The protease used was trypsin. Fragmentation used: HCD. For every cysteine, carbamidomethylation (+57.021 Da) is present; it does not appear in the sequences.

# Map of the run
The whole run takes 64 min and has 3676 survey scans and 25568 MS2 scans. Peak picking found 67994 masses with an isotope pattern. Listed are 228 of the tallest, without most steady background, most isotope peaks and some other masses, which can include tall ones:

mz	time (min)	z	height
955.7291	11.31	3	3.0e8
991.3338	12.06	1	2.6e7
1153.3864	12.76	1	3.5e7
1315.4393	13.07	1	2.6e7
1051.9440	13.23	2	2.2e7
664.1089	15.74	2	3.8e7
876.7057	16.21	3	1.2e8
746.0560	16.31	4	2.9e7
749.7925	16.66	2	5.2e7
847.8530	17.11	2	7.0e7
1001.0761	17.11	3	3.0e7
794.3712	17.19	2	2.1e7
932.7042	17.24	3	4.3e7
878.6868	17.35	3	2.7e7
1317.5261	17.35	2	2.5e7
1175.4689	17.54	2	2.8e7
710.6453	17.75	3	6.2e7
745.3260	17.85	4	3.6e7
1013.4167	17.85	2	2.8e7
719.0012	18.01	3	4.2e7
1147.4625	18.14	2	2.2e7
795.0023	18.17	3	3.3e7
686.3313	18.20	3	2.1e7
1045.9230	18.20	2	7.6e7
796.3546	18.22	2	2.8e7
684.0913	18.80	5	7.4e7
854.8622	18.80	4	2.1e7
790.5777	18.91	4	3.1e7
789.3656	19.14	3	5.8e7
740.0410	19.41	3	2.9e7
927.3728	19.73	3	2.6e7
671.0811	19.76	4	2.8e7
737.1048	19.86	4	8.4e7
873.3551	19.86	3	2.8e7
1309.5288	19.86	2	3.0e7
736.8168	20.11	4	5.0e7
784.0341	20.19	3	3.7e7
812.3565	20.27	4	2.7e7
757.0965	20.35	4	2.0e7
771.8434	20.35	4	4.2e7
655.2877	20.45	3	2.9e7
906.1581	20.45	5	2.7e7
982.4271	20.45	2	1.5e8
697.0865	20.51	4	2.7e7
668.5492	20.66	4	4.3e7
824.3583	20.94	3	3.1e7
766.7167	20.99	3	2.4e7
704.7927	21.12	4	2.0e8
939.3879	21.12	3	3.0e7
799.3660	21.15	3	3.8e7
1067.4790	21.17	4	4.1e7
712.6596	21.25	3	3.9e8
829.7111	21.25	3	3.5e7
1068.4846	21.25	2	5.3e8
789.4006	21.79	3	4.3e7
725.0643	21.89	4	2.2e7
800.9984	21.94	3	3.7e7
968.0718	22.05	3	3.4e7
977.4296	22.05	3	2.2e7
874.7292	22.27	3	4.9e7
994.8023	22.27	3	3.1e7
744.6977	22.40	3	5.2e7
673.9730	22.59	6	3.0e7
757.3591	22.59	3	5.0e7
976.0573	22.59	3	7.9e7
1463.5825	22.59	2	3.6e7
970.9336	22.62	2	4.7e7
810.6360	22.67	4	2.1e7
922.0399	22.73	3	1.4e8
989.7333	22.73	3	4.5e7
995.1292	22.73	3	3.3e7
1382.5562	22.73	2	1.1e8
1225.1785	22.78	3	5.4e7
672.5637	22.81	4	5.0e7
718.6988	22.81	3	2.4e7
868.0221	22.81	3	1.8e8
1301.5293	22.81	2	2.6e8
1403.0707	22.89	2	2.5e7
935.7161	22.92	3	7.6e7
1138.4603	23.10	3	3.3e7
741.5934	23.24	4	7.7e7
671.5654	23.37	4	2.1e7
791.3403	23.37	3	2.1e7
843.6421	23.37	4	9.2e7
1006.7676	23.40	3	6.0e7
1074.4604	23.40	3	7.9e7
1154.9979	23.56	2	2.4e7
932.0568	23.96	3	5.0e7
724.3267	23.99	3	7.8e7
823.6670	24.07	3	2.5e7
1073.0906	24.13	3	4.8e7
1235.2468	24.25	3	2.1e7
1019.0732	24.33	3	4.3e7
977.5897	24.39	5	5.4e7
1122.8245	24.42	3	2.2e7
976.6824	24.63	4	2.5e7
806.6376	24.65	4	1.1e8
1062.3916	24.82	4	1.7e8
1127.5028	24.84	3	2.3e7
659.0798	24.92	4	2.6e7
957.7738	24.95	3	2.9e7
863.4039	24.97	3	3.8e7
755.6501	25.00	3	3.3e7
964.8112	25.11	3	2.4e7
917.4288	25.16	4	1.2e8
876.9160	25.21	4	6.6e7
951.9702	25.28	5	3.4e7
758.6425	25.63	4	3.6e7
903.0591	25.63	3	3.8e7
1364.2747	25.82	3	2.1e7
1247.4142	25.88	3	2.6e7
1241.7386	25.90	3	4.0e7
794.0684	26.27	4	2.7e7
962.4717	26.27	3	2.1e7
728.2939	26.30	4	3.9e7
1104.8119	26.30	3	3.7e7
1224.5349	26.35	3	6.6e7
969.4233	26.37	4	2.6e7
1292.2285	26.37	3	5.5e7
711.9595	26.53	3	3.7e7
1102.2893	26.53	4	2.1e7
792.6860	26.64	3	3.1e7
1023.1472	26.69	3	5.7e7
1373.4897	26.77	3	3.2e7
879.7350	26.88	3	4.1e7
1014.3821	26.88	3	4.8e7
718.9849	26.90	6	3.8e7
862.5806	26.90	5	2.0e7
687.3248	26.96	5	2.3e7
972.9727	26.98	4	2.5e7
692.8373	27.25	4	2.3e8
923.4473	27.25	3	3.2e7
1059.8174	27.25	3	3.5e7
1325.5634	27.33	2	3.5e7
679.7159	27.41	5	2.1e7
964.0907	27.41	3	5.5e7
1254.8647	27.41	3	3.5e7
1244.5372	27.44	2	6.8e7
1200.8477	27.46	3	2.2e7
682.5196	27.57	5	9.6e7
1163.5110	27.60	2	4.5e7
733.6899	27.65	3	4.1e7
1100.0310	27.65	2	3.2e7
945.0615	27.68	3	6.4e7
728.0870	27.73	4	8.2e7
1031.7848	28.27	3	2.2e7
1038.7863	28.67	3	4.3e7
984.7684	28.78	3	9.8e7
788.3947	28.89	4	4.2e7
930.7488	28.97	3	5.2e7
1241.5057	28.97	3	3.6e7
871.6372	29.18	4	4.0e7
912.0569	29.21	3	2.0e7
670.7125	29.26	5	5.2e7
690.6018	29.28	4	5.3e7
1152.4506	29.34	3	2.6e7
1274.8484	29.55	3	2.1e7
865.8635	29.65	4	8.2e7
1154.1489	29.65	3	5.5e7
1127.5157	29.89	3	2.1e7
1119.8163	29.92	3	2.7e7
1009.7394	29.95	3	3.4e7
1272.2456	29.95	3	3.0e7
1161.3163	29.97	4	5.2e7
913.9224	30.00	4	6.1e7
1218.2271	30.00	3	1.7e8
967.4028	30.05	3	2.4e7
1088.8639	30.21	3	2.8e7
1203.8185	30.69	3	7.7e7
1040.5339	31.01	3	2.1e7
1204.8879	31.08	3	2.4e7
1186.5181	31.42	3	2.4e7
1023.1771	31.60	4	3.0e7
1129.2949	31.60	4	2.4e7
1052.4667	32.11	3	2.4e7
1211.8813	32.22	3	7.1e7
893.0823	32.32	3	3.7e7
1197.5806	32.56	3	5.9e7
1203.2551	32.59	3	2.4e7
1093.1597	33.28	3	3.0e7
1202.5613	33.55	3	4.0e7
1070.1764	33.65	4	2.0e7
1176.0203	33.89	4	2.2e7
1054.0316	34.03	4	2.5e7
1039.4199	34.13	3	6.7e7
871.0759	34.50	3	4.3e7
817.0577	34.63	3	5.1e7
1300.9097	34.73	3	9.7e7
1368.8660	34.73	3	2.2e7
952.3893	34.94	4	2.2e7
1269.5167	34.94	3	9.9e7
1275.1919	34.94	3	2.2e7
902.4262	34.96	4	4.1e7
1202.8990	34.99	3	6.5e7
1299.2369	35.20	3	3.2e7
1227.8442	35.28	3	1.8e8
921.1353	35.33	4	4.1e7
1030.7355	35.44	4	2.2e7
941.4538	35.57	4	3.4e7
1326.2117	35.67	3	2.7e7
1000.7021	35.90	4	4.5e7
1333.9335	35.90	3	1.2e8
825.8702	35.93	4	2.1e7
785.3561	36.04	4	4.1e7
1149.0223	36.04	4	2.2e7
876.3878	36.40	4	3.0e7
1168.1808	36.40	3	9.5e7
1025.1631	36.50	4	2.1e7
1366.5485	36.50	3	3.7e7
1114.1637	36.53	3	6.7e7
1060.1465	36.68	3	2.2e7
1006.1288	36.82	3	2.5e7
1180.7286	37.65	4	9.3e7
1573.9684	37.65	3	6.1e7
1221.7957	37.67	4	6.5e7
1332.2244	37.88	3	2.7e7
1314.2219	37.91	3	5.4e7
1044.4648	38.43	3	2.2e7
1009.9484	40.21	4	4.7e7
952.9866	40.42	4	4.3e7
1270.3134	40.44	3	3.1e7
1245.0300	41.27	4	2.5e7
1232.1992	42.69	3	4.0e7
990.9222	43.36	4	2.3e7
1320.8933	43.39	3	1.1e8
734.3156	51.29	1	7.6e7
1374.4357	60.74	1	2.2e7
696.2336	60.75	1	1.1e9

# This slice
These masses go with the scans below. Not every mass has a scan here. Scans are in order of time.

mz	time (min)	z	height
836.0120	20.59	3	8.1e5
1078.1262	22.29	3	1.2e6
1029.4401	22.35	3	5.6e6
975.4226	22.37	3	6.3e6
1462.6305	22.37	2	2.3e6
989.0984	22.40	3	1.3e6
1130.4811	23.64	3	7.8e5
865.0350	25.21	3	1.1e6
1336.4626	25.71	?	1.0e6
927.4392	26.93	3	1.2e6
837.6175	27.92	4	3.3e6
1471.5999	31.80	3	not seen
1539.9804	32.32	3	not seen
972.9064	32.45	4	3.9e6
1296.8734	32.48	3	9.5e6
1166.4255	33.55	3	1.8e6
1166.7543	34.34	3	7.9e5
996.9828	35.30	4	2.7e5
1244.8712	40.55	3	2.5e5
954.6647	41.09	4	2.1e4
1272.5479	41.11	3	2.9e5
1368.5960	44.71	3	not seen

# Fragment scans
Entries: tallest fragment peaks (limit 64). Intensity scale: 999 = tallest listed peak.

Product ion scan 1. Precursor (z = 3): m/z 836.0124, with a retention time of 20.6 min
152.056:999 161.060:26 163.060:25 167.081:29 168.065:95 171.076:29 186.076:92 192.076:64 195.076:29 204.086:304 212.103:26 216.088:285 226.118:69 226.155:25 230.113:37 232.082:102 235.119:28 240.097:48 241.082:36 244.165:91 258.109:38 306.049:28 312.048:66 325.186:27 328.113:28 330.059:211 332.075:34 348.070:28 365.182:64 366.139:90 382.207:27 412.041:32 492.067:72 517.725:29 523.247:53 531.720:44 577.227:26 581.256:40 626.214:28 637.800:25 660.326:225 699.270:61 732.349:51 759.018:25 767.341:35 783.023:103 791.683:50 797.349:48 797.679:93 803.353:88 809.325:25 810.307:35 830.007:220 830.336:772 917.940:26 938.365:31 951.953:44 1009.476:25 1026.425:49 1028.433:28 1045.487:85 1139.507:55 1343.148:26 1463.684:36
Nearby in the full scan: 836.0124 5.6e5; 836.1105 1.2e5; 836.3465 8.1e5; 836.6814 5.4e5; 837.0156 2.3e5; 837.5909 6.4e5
Proposed peptides:
* QESCS[Phospho]PHHPQVLAQQGSGSS[Phospho]PK - 0.65
* QESCS[Phospho]PHHPQVLAQQGSGS[Phospho]SPK - 0.10
* QESCS[Phospho]PHHPQVLAQQGS[Phospho]GSSPK - 0.10
The fragments leave the site open.
Peak assignments (top candidate):
226.155,y2-H2O+
230.113,a2+
240.097,b2-H2O+
241.082,b2-NH3+
244.165,y2+
258.109,b2+
325.186,internal PQV
328.113,b3-NH3+
365.182,y8-H3PO4++
626.214,b10-NH3++
699.270,y7+
732.349,y14++
803.353,prec-H3PO4+++
809.325,y8-H2O+
810.307,y8-NH3+
830.007,prec-H2O+++
830.336,prec-NH3+++
917.940,y17++
938.365,y9-NH3+
1026.425,y10+
1139.507,y11+
1463.684,y14+

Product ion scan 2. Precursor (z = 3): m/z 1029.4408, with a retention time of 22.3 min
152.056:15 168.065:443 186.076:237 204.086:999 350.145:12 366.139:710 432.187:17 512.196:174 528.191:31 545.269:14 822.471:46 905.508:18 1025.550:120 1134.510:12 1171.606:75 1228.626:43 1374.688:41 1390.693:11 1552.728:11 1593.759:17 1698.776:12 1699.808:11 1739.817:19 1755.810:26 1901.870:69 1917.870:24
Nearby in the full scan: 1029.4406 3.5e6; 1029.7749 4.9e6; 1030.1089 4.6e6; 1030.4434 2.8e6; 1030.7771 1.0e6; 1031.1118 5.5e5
Proposed peptides: unidentified

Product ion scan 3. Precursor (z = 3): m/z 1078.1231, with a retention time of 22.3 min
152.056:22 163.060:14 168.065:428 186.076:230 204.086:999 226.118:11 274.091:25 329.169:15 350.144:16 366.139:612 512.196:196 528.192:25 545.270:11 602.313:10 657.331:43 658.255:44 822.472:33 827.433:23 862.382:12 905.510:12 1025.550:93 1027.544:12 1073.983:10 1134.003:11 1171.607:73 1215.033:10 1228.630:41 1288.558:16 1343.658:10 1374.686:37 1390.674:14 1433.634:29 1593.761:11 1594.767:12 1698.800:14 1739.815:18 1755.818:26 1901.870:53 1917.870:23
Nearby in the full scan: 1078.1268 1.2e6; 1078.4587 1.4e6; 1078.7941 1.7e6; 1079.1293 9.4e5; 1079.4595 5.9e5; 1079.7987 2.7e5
Proposed peptides: no confident match

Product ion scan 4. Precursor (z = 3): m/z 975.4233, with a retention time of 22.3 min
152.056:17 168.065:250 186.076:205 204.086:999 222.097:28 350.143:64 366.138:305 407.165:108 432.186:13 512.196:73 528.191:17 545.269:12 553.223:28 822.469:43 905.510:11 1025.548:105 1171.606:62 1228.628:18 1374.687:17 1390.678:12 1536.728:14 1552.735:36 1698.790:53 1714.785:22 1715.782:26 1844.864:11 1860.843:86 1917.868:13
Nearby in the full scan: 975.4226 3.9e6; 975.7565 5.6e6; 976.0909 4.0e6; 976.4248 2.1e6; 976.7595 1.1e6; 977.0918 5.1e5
Proposed peptides: unidentified

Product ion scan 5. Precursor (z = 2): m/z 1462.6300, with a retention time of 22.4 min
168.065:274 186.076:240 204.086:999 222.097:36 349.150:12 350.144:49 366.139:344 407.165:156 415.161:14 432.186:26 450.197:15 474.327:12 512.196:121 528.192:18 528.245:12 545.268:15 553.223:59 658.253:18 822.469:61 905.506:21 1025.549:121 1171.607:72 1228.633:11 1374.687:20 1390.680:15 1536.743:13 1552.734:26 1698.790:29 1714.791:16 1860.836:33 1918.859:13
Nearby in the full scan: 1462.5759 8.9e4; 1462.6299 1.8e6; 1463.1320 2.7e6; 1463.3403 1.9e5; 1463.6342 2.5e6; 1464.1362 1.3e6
Proposed peptides:
* ANYTILK carrying about 2102 Da of N-glycan of unsettled composition - 0.90
Peak assignments:
168.065,oxonium HexNAc-2H2O
186.076,oxonium HexNAc-H2O
204.086,oxonium HexNAc
349.150,b3+
366.139,oxonium HexHexNAc
432.186,b4-H2O+
450.197,b4+
474.327,y4+
512.196,oxonium HexHexNAcFuc
528.192,oxonium Hex2HexNAc
545.268,b5-H2O+
822.469,Y0+
1025.549,Y1+
1171.607,Y1+Fuc+
1228.633,Y2+
1374.687,Y2+Fuc+
1390.680,Y3+
1552.734,Y4+
1714.791,Y5+

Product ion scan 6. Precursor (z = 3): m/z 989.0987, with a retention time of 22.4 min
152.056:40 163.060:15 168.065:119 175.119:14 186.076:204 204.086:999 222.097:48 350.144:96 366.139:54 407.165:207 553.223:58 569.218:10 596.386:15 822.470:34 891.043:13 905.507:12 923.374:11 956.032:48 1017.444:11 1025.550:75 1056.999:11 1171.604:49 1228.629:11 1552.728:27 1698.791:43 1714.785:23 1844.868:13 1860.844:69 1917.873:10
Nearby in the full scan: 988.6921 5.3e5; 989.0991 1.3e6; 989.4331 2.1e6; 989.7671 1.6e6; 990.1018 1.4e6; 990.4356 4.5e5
Proposed peptides: no confident match

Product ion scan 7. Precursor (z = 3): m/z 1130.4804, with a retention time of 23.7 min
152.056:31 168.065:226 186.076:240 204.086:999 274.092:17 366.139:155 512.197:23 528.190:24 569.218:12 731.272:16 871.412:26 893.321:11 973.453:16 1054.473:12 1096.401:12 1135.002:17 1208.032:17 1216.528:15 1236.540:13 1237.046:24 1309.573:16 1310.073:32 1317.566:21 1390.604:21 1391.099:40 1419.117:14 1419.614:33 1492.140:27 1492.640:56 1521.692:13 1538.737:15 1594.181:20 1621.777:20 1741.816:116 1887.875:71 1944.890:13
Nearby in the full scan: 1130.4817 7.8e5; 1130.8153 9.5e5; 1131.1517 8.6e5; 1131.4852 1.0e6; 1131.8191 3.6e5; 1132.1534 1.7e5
Proposed peptides: unknown

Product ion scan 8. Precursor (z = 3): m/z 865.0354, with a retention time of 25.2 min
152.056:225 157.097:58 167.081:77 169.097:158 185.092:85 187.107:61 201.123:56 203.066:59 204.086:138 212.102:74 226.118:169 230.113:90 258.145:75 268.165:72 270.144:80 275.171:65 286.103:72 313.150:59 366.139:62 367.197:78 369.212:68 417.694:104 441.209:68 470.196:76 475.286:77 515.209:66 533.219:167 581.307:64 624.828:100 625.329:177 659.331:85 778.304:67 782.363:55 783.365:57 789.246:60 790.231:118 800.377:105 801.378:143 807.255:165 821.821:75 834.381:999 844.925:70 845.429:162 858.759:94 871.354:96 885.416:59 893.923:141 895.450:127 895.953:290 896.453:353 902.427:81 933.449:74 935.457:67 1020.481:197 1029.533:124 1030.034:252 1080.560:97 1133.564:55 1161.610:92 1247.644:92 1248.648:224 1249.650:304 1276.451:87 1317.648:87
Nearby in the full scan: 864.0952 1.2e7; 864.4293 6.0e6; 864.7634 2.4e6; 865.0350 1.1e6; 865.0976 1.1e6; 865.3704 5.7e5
Proposed peptides:
* SDNSGCDAPGNSNPSLSVPSSAESEK - 0.90
Peak assignments:
203.066,b2+
226.118,internal APG
258.145,y2-H2O+
417.694,y8++
470.196,internal PGNSN
659.331,y13++
789.246,b8-H2O+
790.231,b8-NH3+
807.255,b8+
834.381,y8+
885.416,y18-NH3++
893.923,y18++
933.449,y9+
1020.481,y10+
1133.564,y11+
1276.451,b13+
1317.648,y13+

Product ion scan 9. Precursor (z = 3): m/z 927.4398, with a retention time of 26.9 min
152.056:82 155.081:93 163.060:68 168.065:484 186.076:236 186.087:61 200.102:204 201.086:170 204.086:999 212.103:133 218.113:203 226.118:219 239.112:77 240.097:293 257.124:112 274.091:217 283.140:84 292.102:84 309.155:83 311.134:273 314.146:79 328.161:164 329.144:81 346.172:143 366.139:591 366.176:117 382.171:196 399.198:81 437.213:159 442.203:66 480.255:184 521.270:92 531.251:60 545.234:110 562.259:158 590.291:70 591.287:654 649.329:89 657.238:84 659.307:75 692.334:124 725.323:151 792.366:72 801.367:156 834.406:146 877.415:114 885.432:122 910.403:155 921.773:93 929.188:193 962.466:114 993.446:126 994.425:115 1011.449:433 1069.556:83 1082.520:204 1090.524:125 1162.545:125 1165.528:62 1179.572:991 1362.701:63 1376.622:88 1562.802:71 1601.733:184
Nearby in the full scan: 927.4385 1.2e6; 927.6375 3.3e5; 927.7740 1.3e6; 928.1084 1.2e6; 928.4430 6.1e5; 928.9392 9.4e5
Proposed peptides:
* QQAAYYGQTPGPGGPQPPPTQQGQQQA - 0.99
Peak assignments:
155.081,internal PG
186.087,internal GQ
200.102,y2-H2O+
201.086,y2-NH3+
212.103,internal GPG
218.113,y2+
226.118,internal PQ
239.112,b2-H2O+
240.097,b2-NH3+
257.124,b2+
283.140,internal GPQ
309.155,internal PGPG
311.134,b3-NH3+
314.146,internal QQG
328.161,b3+
329.144,y3-NH3+
346.172,y3+
366.176,internal PGPGG
382.171,b4-NH3+
399.198,b4+
437.213,internal PGGPQ
442.203,internal QQGQ
521.270,internal PPPTQ
531.251,y5+
545.234,b5-NH3+
562.259,b5+
649.329,internal PPPTQQ
659.307,y6+
725.323,b6+
910.403,b8+
993.446,b9-H2O+
994.425,b9-NH3+
1011.449,b9+
1082.520,y10+
1162.545,y11-NH3+
1165.528,b11+
1179.572,y11+
1376.622,b14+
1601.733,b16+

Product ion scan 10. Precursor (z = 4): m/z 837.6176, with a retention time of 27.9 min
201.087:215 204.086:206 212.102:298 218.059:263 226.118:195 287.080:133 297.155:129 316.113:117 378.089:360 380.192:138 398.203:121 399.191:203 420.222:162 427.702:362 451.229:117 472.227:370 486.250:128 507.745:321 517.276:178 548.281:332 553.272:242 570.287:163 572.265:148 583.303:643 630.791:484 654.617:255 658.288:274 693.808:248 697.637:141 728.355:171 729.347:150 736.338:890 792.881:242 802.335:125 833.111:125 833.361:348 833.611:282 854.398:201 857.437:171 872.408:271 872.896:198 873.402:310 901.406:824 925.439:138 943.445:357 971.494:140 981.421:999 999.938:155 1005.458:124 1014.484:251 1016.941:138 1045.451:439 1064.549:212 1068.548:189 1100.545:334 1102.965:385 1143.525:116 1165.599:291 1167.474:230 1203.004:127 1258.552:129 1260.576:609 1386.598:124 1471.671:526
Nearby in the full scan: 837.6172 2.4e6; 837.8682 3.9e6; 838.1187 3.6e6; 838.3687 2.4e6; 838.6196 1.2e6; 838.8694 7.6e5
Proposed peptides:
* TPGAATASASGAAEDGACGCLPNPGTFEECHRK - 0.70
* PTGAATASASGAAEDGACGCLPNPGTFEECHRK - 0.25
Two adjacent residues could be the other way round.
Peak assignments (top candidate):
201.087,internal AE
212.102,internal PN
218.059,internal CG
226.118,internal PGA
297.155,internal PGAA
316.113,internal AED
378.089,internal CGC
380.192,b5-H2O+
398.203,b5+
570.287,b7+
630.791,y10++
654.617,y16+++
728.355,b9+
729.347,y5+
736.338,y12++
792.881,y13++
802.335,y21+++
833.111,prec-H2O++++
833.361,prec-NH3++++
833.611,prec-NH3++++ iso1
854.398,b11-H2O+
872.408,b11+
872.896,y14++
873.402,y14++ iso1
901.406,y15++
925.439,b12-H2O+
943.445,b12+
981.421,y16++
1005.458,y7+
1014.484,b13+
1016.941,y17++
1045.451,y18++
1102.965,y19++
1143.525,b14+
1203.004,y21++
1258.552,b15+
1260.576,y10+
1386.598,b17+
1471.671,y12+

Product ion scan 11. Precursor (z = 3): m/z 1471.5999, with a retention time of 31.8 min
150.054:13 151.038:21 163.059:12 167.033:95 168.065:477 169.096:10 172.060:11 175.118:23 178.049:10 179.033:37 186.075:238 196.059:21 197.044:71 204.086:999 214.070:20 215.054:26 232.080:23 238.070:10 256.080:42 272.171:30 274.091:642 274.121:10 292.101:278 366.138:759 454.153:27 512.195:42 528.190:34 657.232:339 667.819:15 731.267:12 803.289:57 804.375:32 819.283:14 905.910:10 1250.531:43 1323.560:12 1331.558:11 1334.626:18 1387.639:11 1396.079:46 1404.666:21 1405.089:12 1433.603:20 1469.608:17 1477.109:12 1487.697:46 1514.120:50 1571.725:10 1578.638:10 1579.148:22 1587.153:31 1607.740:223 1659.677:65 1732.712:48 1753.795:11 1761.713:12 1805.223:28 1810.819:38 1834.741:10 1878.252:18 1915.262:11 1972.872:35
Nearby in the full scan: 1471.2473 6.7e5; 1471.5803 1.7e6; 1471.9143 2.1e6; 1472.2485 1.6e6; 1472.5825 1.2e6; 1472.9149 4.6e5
Proposed peptides: no confident match

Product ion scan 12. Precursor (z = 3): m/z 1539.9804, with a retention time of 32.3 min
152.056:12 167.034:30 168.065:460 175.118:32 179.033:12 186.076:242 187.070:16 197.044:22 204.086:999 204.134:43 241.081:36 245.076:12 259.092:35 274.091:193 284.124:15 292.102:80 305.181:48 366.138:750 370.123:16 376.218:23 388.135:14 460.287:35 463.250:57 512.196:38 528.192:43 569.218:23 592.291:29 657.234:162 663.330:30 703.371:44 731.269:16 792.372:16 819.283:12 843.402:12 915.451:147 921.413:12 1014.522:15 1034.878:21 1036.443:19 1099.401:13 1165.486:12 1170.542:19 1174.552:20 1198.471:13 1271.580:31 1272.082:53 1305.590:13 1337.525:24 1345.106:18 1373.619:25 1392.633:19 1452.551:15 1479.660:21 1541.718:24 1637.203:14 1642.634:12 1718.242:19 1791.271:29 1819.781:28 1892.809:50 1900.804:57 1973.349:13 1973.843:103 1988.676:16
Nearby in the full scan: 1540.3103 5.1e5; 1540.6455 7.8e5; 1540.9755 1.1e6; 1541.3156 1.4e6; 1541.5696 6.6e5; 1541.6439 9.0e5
Proposed peptides: unidentified

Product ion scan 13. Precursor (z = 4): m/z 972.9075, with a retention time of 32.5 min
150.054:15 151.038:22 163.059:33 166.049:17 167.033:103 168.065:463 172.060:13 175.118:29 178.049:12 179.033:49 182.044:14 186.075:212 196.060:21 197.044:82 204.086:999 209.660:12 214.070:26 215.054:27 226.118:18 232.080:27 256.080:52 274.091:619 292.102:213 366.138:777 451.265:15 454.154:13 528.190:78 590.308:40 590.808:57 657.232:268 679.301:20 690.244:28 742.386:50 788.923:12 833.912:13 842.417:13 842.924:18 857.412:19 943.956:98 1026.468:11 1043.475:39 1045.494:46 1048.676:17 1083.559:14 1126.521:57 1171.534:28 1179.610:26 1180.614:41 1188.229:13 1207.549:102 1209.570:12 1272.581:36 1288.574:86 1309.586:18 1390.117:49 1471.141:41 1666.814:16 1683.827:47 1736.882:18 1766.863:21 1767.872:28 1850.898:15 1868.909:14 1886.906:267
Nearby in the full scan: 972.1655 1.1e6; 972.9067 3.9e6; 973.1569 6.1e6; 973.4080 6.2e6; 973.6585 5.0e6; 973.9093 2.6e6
Proposed peptides:
* LAN[Glycan:HexNAc4Hex5NeuAc2]LTQGEDQYYLR - 0.90
Peak assignments:
168.065,oxonium HexNAc-2H2O
175.118,y1+
186.075,oxonium HexNAc-H2O
204.086,oxonium HexNAc
274.091,oxonium NeuAc-H2O
292.102,oxonium NeuAc
366.138,oxonium HexHexNAc
451.265,y3+
528.190,oxonium Hex2HexNAc
657.232,oxonium HexHexNAcNeuAc
742.386,y5+
842.417,Y0++
842.924,Y0++ iso1
857.412,y6+
943.956,Y1++
1043.475,y8+
1045.494,Y2++
1126.521,Y3++
1171.534,y9+
1207.549,Y4++
1272.581,y10+
1288.574,Y5++
1683.827,Y0+
1886.906,Y1+

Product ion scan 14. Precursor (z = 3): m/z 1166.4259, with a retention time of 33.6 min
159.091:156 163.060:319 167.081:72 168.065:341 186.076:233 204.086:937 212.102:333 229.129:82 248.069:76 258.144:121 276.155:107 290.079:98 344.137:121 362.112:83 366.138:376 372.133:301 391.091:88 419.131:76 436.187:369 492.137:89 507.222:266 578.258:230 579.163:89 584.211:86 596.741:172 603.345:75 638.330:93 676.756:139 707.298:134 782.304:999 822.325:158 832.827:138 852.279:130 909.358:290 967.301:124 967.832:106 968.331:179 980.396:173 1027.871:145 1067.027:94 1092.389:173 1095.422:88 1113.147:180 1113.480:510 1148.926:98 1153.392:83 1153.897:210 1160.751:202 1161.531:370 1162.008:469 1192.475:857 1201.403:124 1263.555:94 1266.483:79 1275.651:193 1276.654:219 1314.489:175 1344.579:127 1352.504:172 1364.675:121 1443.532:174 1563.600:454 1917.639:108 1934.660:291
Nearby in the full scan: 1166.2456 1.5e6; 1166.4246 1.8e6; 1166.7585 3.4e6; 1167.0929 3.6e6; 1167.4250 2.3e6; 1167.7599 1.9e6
Proposed peptides:
* CSNGCCIDSFLECDDTPNCPDASDEAACEK - 0.99
Peak assignments:
212.102,internal PN
248.069,b2+
258.144,y2-H2O+
276.155,y2+
290.079,internal EC
362.112,b3+
372.133,internal PNC
391.091,internal CDD
419.131,b4+
436.187,y3+
492.137,internal CDDT
507.222,y4+
578.258,y5+
579.163,b5+
584.211,internal PNCPD
596.741,y11++
676.756,y12++
707.298,y6+
782.304,y14++
822.325,y7+
832.827,y15++
852.279,b7+
909.358,y8+
967.301,b8+
980.396,y9+
1027.871,y18++
1092.389,y19++
1095.422,y10+
1148.926,y20++
1160.751,prec-NH3+++
1192.475,y11+
1201.403,b10+
1314.489,b11+
1352.504,y12+
1443.532,b12+
1563.600,y14+
1917.639,b16-NH3+
1934.660,b16+

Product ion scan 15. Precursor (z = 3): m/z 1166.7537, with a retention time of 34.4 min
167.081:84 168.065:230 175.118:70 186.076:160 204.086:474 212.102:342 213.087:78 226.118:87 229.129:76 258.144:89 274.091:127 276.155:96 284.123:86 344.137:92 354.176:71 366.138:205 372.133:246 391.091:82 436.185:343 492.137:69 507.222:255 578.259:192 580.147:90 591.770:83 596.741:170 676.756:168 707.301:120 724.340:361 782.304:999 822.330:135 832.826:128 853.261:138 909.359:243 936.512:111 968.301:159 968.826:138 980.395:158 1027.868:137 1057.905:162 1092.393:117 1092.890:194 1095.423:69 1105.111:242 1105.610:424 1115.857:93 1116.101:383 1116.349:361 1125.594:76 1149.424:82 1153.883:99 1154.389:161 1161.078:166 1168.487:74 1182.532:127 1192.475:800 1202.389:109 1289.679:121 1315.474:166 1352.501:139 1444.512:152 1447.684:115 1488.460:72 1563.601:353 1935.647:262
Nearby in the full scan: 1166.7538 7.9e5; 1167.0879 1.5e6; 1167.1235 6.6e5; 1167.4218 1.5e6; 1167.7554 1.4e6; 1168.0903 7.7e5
Against scan 14, this peptide measures about 0.98 Da heavier. Recurring here: that scan's y11++, y12+, y12++, y14+, y14++, y15++, y18++ and y19++. Moved by the same mass: that scan's b5+ to 580.147, b7+ to 853.261, b10+ to 1202.389, b11+ to 1315.474, b12+ to 1444.512.
Proposed peptides:
* CSN[Deamidated]GCCIDSFLECDDTPNCPDASDEAACEK - 0.95
Peak assignments:
212.102,internal PN
213.087,internal PD
258.144,y2-H2O+
276.155,y2+
284.123,internal PDA
372.133,internal PNC
391.091,internal CDD
436.185,y3+
492.137,internal CDDT
507.222,y4+
578.259,y5+
580.147,b5+
596.741,y11++
676.756,y12++
707.301,y6+
782.304,y14++
822.330,y7+
832.826,y15++
853.261,b7+
909.359,y8+
980.395,y9+
1027.868,y18++
1092.393,y19++
1092.890,y19++ iso1
1095.423,y10+
1161.078,prec-NH3+++
1192.475,y11+
1202.389,b10+
1315.474,b11+
1352.501,y12+
1444.512,b12+
1563.601,y14+
1935.647,b16+

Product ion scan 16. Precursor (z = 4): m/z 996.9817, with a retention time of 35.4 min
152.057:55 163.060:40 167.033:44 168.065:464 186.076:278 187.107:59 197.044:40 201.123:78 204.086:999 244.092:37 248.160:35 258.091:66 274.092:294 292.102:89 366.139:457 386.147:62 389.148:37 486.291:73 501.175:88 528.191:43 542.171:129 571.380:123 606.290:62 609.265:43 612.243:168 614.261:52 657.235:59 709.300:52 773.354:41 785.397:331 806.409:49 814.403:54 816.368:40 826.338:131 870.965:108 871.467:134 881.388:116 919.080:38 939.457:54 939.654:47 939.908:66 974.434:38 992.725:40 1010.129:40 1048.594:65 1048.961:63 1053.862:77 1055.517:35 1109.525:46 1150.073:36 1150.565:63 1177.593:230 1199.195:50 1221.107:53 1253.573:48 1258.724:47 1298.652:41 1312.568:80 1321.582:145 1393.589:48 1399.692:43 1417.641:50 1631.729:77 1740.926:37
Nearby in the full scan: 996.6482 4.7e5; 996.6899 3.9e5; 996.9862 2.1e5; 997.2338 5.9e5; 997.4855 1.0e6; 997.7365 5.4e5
Proposed peptides:
* DVPPCQEPPPAQDLSPCQDLPAGQEPLPHQDPLLTK - 0.60
Peak assignments:
187.107,a2+
248.160,y2+
386.147,internal PCQ
501.175,internal PCQD
571.380,y5+
606.290,internal PPPAQD
612.243,internal PPCQE
614.261,internal PCQDL
709.300,internal PPCQEP
785.397,y21+++
814.403,y22+++
826.338,b7+
870.965,y16++
871.467,y16++ iso1
992.725,prec-NH3++++
1053.862,y29+++
1177.593,y21++
1221.107,y22++
1631.729,b15+
1740.926,y16+

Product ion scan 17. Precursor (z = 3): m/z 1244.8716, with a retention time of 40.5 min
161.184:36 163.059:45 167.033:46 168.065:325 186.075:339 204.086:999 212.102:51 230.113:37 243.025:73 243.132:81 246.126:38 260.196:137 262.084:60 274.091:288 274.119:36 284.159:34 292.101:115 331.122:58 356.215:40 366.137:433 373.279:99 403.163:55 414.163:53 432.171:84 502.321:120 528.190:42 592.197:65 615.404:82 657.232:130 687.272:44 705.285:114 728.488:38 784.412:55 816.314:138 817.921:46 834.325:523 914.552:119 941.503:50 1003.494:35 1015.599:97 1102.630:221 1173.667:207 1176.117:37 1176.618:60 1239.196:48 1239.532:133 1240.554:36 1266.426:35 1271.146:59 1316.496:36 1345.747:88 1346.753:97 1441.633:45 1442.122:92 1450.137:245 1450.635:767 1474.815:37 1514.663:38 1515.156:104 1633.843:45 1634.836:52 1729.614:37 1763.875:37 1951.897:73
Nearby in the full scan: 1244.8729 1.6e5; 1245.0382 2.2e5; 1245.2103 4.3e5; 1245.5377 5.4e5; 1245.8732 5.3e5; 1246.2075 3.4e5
Proposed peptides:
* SDQTCLEPSCSCSSENQECQTAASTGEILEILK - 0.99
Peak assignments:
212.102,internal AAS-H2O
230.113,internal AAS
260.196,y2+
331.122,b3+
356.215,internal EIL
373.279,y3+
403.163,internal CLE
414.163,b4-H2O+
432.171,b4+
502.321,y4+
592.197,b5+
615.404,y5+
687.272,b6-H2O+
705.285,b6+
728.488,y6+
816.314,b7-H2O+
834.325,b7+
914.552,y8+
1015.599,y9+
1102.630,y10+
1173.667,y11+
1239.196,prec-NH3+++
1239.532,prec-NH3+++ iso1
1345.747,y13+
1346.753,y13+ iso1
1441.633,y26-NH3++
1442.122,y26-NH3++ iso1
1450.137,y26++
1450.635,y26++ iso1
1514.663,y27++
1515.156,y27++ iso1
1633.843,y15+
1634.836,y15+ iso1

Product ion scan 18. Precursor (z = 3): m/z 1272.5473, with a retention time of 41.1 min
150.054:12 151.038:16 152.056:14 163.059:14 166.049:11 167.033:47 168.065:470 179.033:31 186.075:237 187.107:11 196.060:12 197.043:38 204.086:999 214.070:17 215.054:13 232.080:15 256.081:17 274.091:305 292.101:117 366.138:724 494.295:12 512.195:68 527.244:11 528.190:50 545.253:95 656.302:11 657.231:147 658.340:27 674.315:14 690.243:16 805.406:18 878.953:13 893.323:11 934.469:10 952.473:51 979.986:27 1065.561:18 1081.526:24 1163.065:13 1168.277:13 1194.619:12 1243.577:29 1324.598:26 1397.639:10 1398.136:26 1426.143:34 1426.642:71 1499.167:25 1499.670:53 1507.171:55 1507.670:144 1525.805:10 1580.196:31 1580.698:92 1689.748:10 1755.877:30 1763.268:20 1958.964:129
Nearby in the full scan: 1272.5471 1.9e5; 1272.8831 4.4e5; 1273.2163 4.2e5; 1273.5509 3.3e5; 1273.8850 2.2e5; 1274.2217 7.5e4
Proposed peptides:
* YLGN[Glycan:HexNAc4Hex5Fuc1NeuAc1]ATAIFFLPDEGK - 0.90
Peak assignments:
168.065,oxonium HexNAc-2H2O
186.075,oxonium HexNAc-H2O
187.107,y2-NH3+
204.086,oxonium HexNAc
274.091,oxonium NeuAc-H2O
292.101,oxonium NeuAc
366.138,oxonium HexHexNAc
512.195,oxonium HexHexNAcFuc
527.244,y5-H2O+
528.190,oxonium Hex2HexNAc
545.253,y5+
657.231,oxonium HexHexNAcNeuAc
658.340,y6+
674.315,b7-NH3+
805.406,y7+
934.469,b9-NH3+
952.473,y8+
979.986,Y1++
1065.561,y9+
1081.526,b10-NH3+
1194.619,b11-NH3+
1243.577,Y4++
1324.598,Y5++
1755.877,Y0+
1958.964,Y1+

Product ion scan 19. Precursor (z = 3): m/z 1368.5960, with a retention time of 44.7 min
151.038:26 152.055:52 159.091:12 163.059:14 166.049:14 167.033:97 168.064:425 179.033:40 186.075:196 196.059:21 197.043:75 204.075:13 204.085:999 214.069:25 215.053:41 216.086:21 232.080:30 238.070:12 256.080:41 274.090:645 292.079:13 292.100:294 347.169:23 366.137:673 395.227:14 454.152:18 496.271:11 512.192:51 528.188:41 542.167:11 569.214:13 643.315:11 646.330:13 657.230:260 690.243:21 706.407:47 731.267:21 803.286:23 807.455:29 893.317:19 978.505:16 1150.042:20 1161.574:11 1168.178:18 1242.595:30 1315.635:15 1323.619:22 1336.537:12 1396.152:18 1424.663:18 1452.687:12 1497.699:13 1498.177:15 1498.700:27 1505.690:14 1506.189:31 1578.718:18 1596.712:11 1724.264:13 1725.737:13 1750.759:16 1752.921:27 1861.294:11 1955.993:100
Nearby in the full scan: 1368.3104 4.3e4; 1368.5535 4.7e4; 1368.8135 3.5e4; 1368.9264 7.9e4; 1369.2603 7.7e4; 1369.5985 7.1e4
Proposed peptides:
* AFQLWSN[Glycan:HexNAc4Hex5Fuc1NeuAc2]VTPLTFTK - 0.90
Peak assignments:
159.091,Imm-W
168.064,oxonium HexNAc-2H2O
186.075,oxonium HexNAc-H2O
204.085,oxonium HexNAc
274.090,oxonium NeuAc-H2O
292.100,oxonium NeuAc
347.169,b3+
366.137,oxonium HexHexNAc
395.227,y3+
496.271,y4+
512.192,oxonium HexHexNAcFuc
528.188,oxonium Hex2HexNAc
646.330,b5+
657.230,oxonium HexHexNAcNeuAc
706.407,y6+
807.455,y7+
978.505,Y1++
1752.921,Y0+
1955.993,Y1+

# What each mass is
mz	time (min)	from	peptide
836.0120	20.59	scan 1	QESCS[Phospho]PHHPQVLAQQGSGSS[Phospho]PK (site uncertain)
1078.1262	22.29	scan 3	unassigned
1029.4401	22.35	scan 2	unassigned
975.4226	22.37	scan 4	unassigned
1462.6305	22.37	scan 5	ANYTILK plus an N-glycan near 2102 Da; its composition is open
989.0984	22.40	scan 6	unassigned
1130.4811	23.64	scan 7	unassigned
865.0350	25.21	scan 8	SDNSGCDAPGNSNPSLSVPSSAESEK
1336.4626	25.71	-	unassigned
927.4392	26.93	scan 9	QQAAYYGQTPGPGGPQPPPTQQGQQQA
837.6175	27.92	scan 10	TPGAATASASGAAEDGACGCLPNPGTFEECHRK (uncertain)
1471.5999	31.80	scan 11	unassigned
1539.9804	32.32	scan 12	unassigned
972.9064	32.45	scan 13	LAN[Glycan:HexNAc4Hex5NeuAc2]LTQGEDQYYLR
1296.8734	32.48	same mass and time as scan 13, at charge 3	LAN[Glycan:HexNAc4Hex5NeuAc2]LTQGEDQYYLR
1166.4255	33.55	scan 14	CSNGCCIDSFLECDDTPNCPDASDEAACEK
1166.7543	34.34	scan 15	CSN[Deamidated]GCCIDSFLECDDTPNCPDASDEAACEK
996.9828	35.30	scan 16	DVPPCQEPPPAQDLSPCQDLPAGQEPLPHQDPLLTK (uncertain)
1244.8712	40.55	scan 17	SDQTCLEPSCSCSSENQECQTAASTGEILEILK
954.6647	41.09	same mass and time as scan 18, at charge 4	YLGN[Glycan:HexNAc4Hex5Fuc1NeuAc1]ATAIFFLPDEGK
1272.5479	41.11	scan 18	YLGN[Glycan:HexNAc4Hex5Fuc1NeuAc1]ATAIFFLPDEGK
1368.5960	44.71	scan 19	AFQLWSN[Glycan:HexNAc4Hex5Fuc1NeuAc2]VTPLTFTK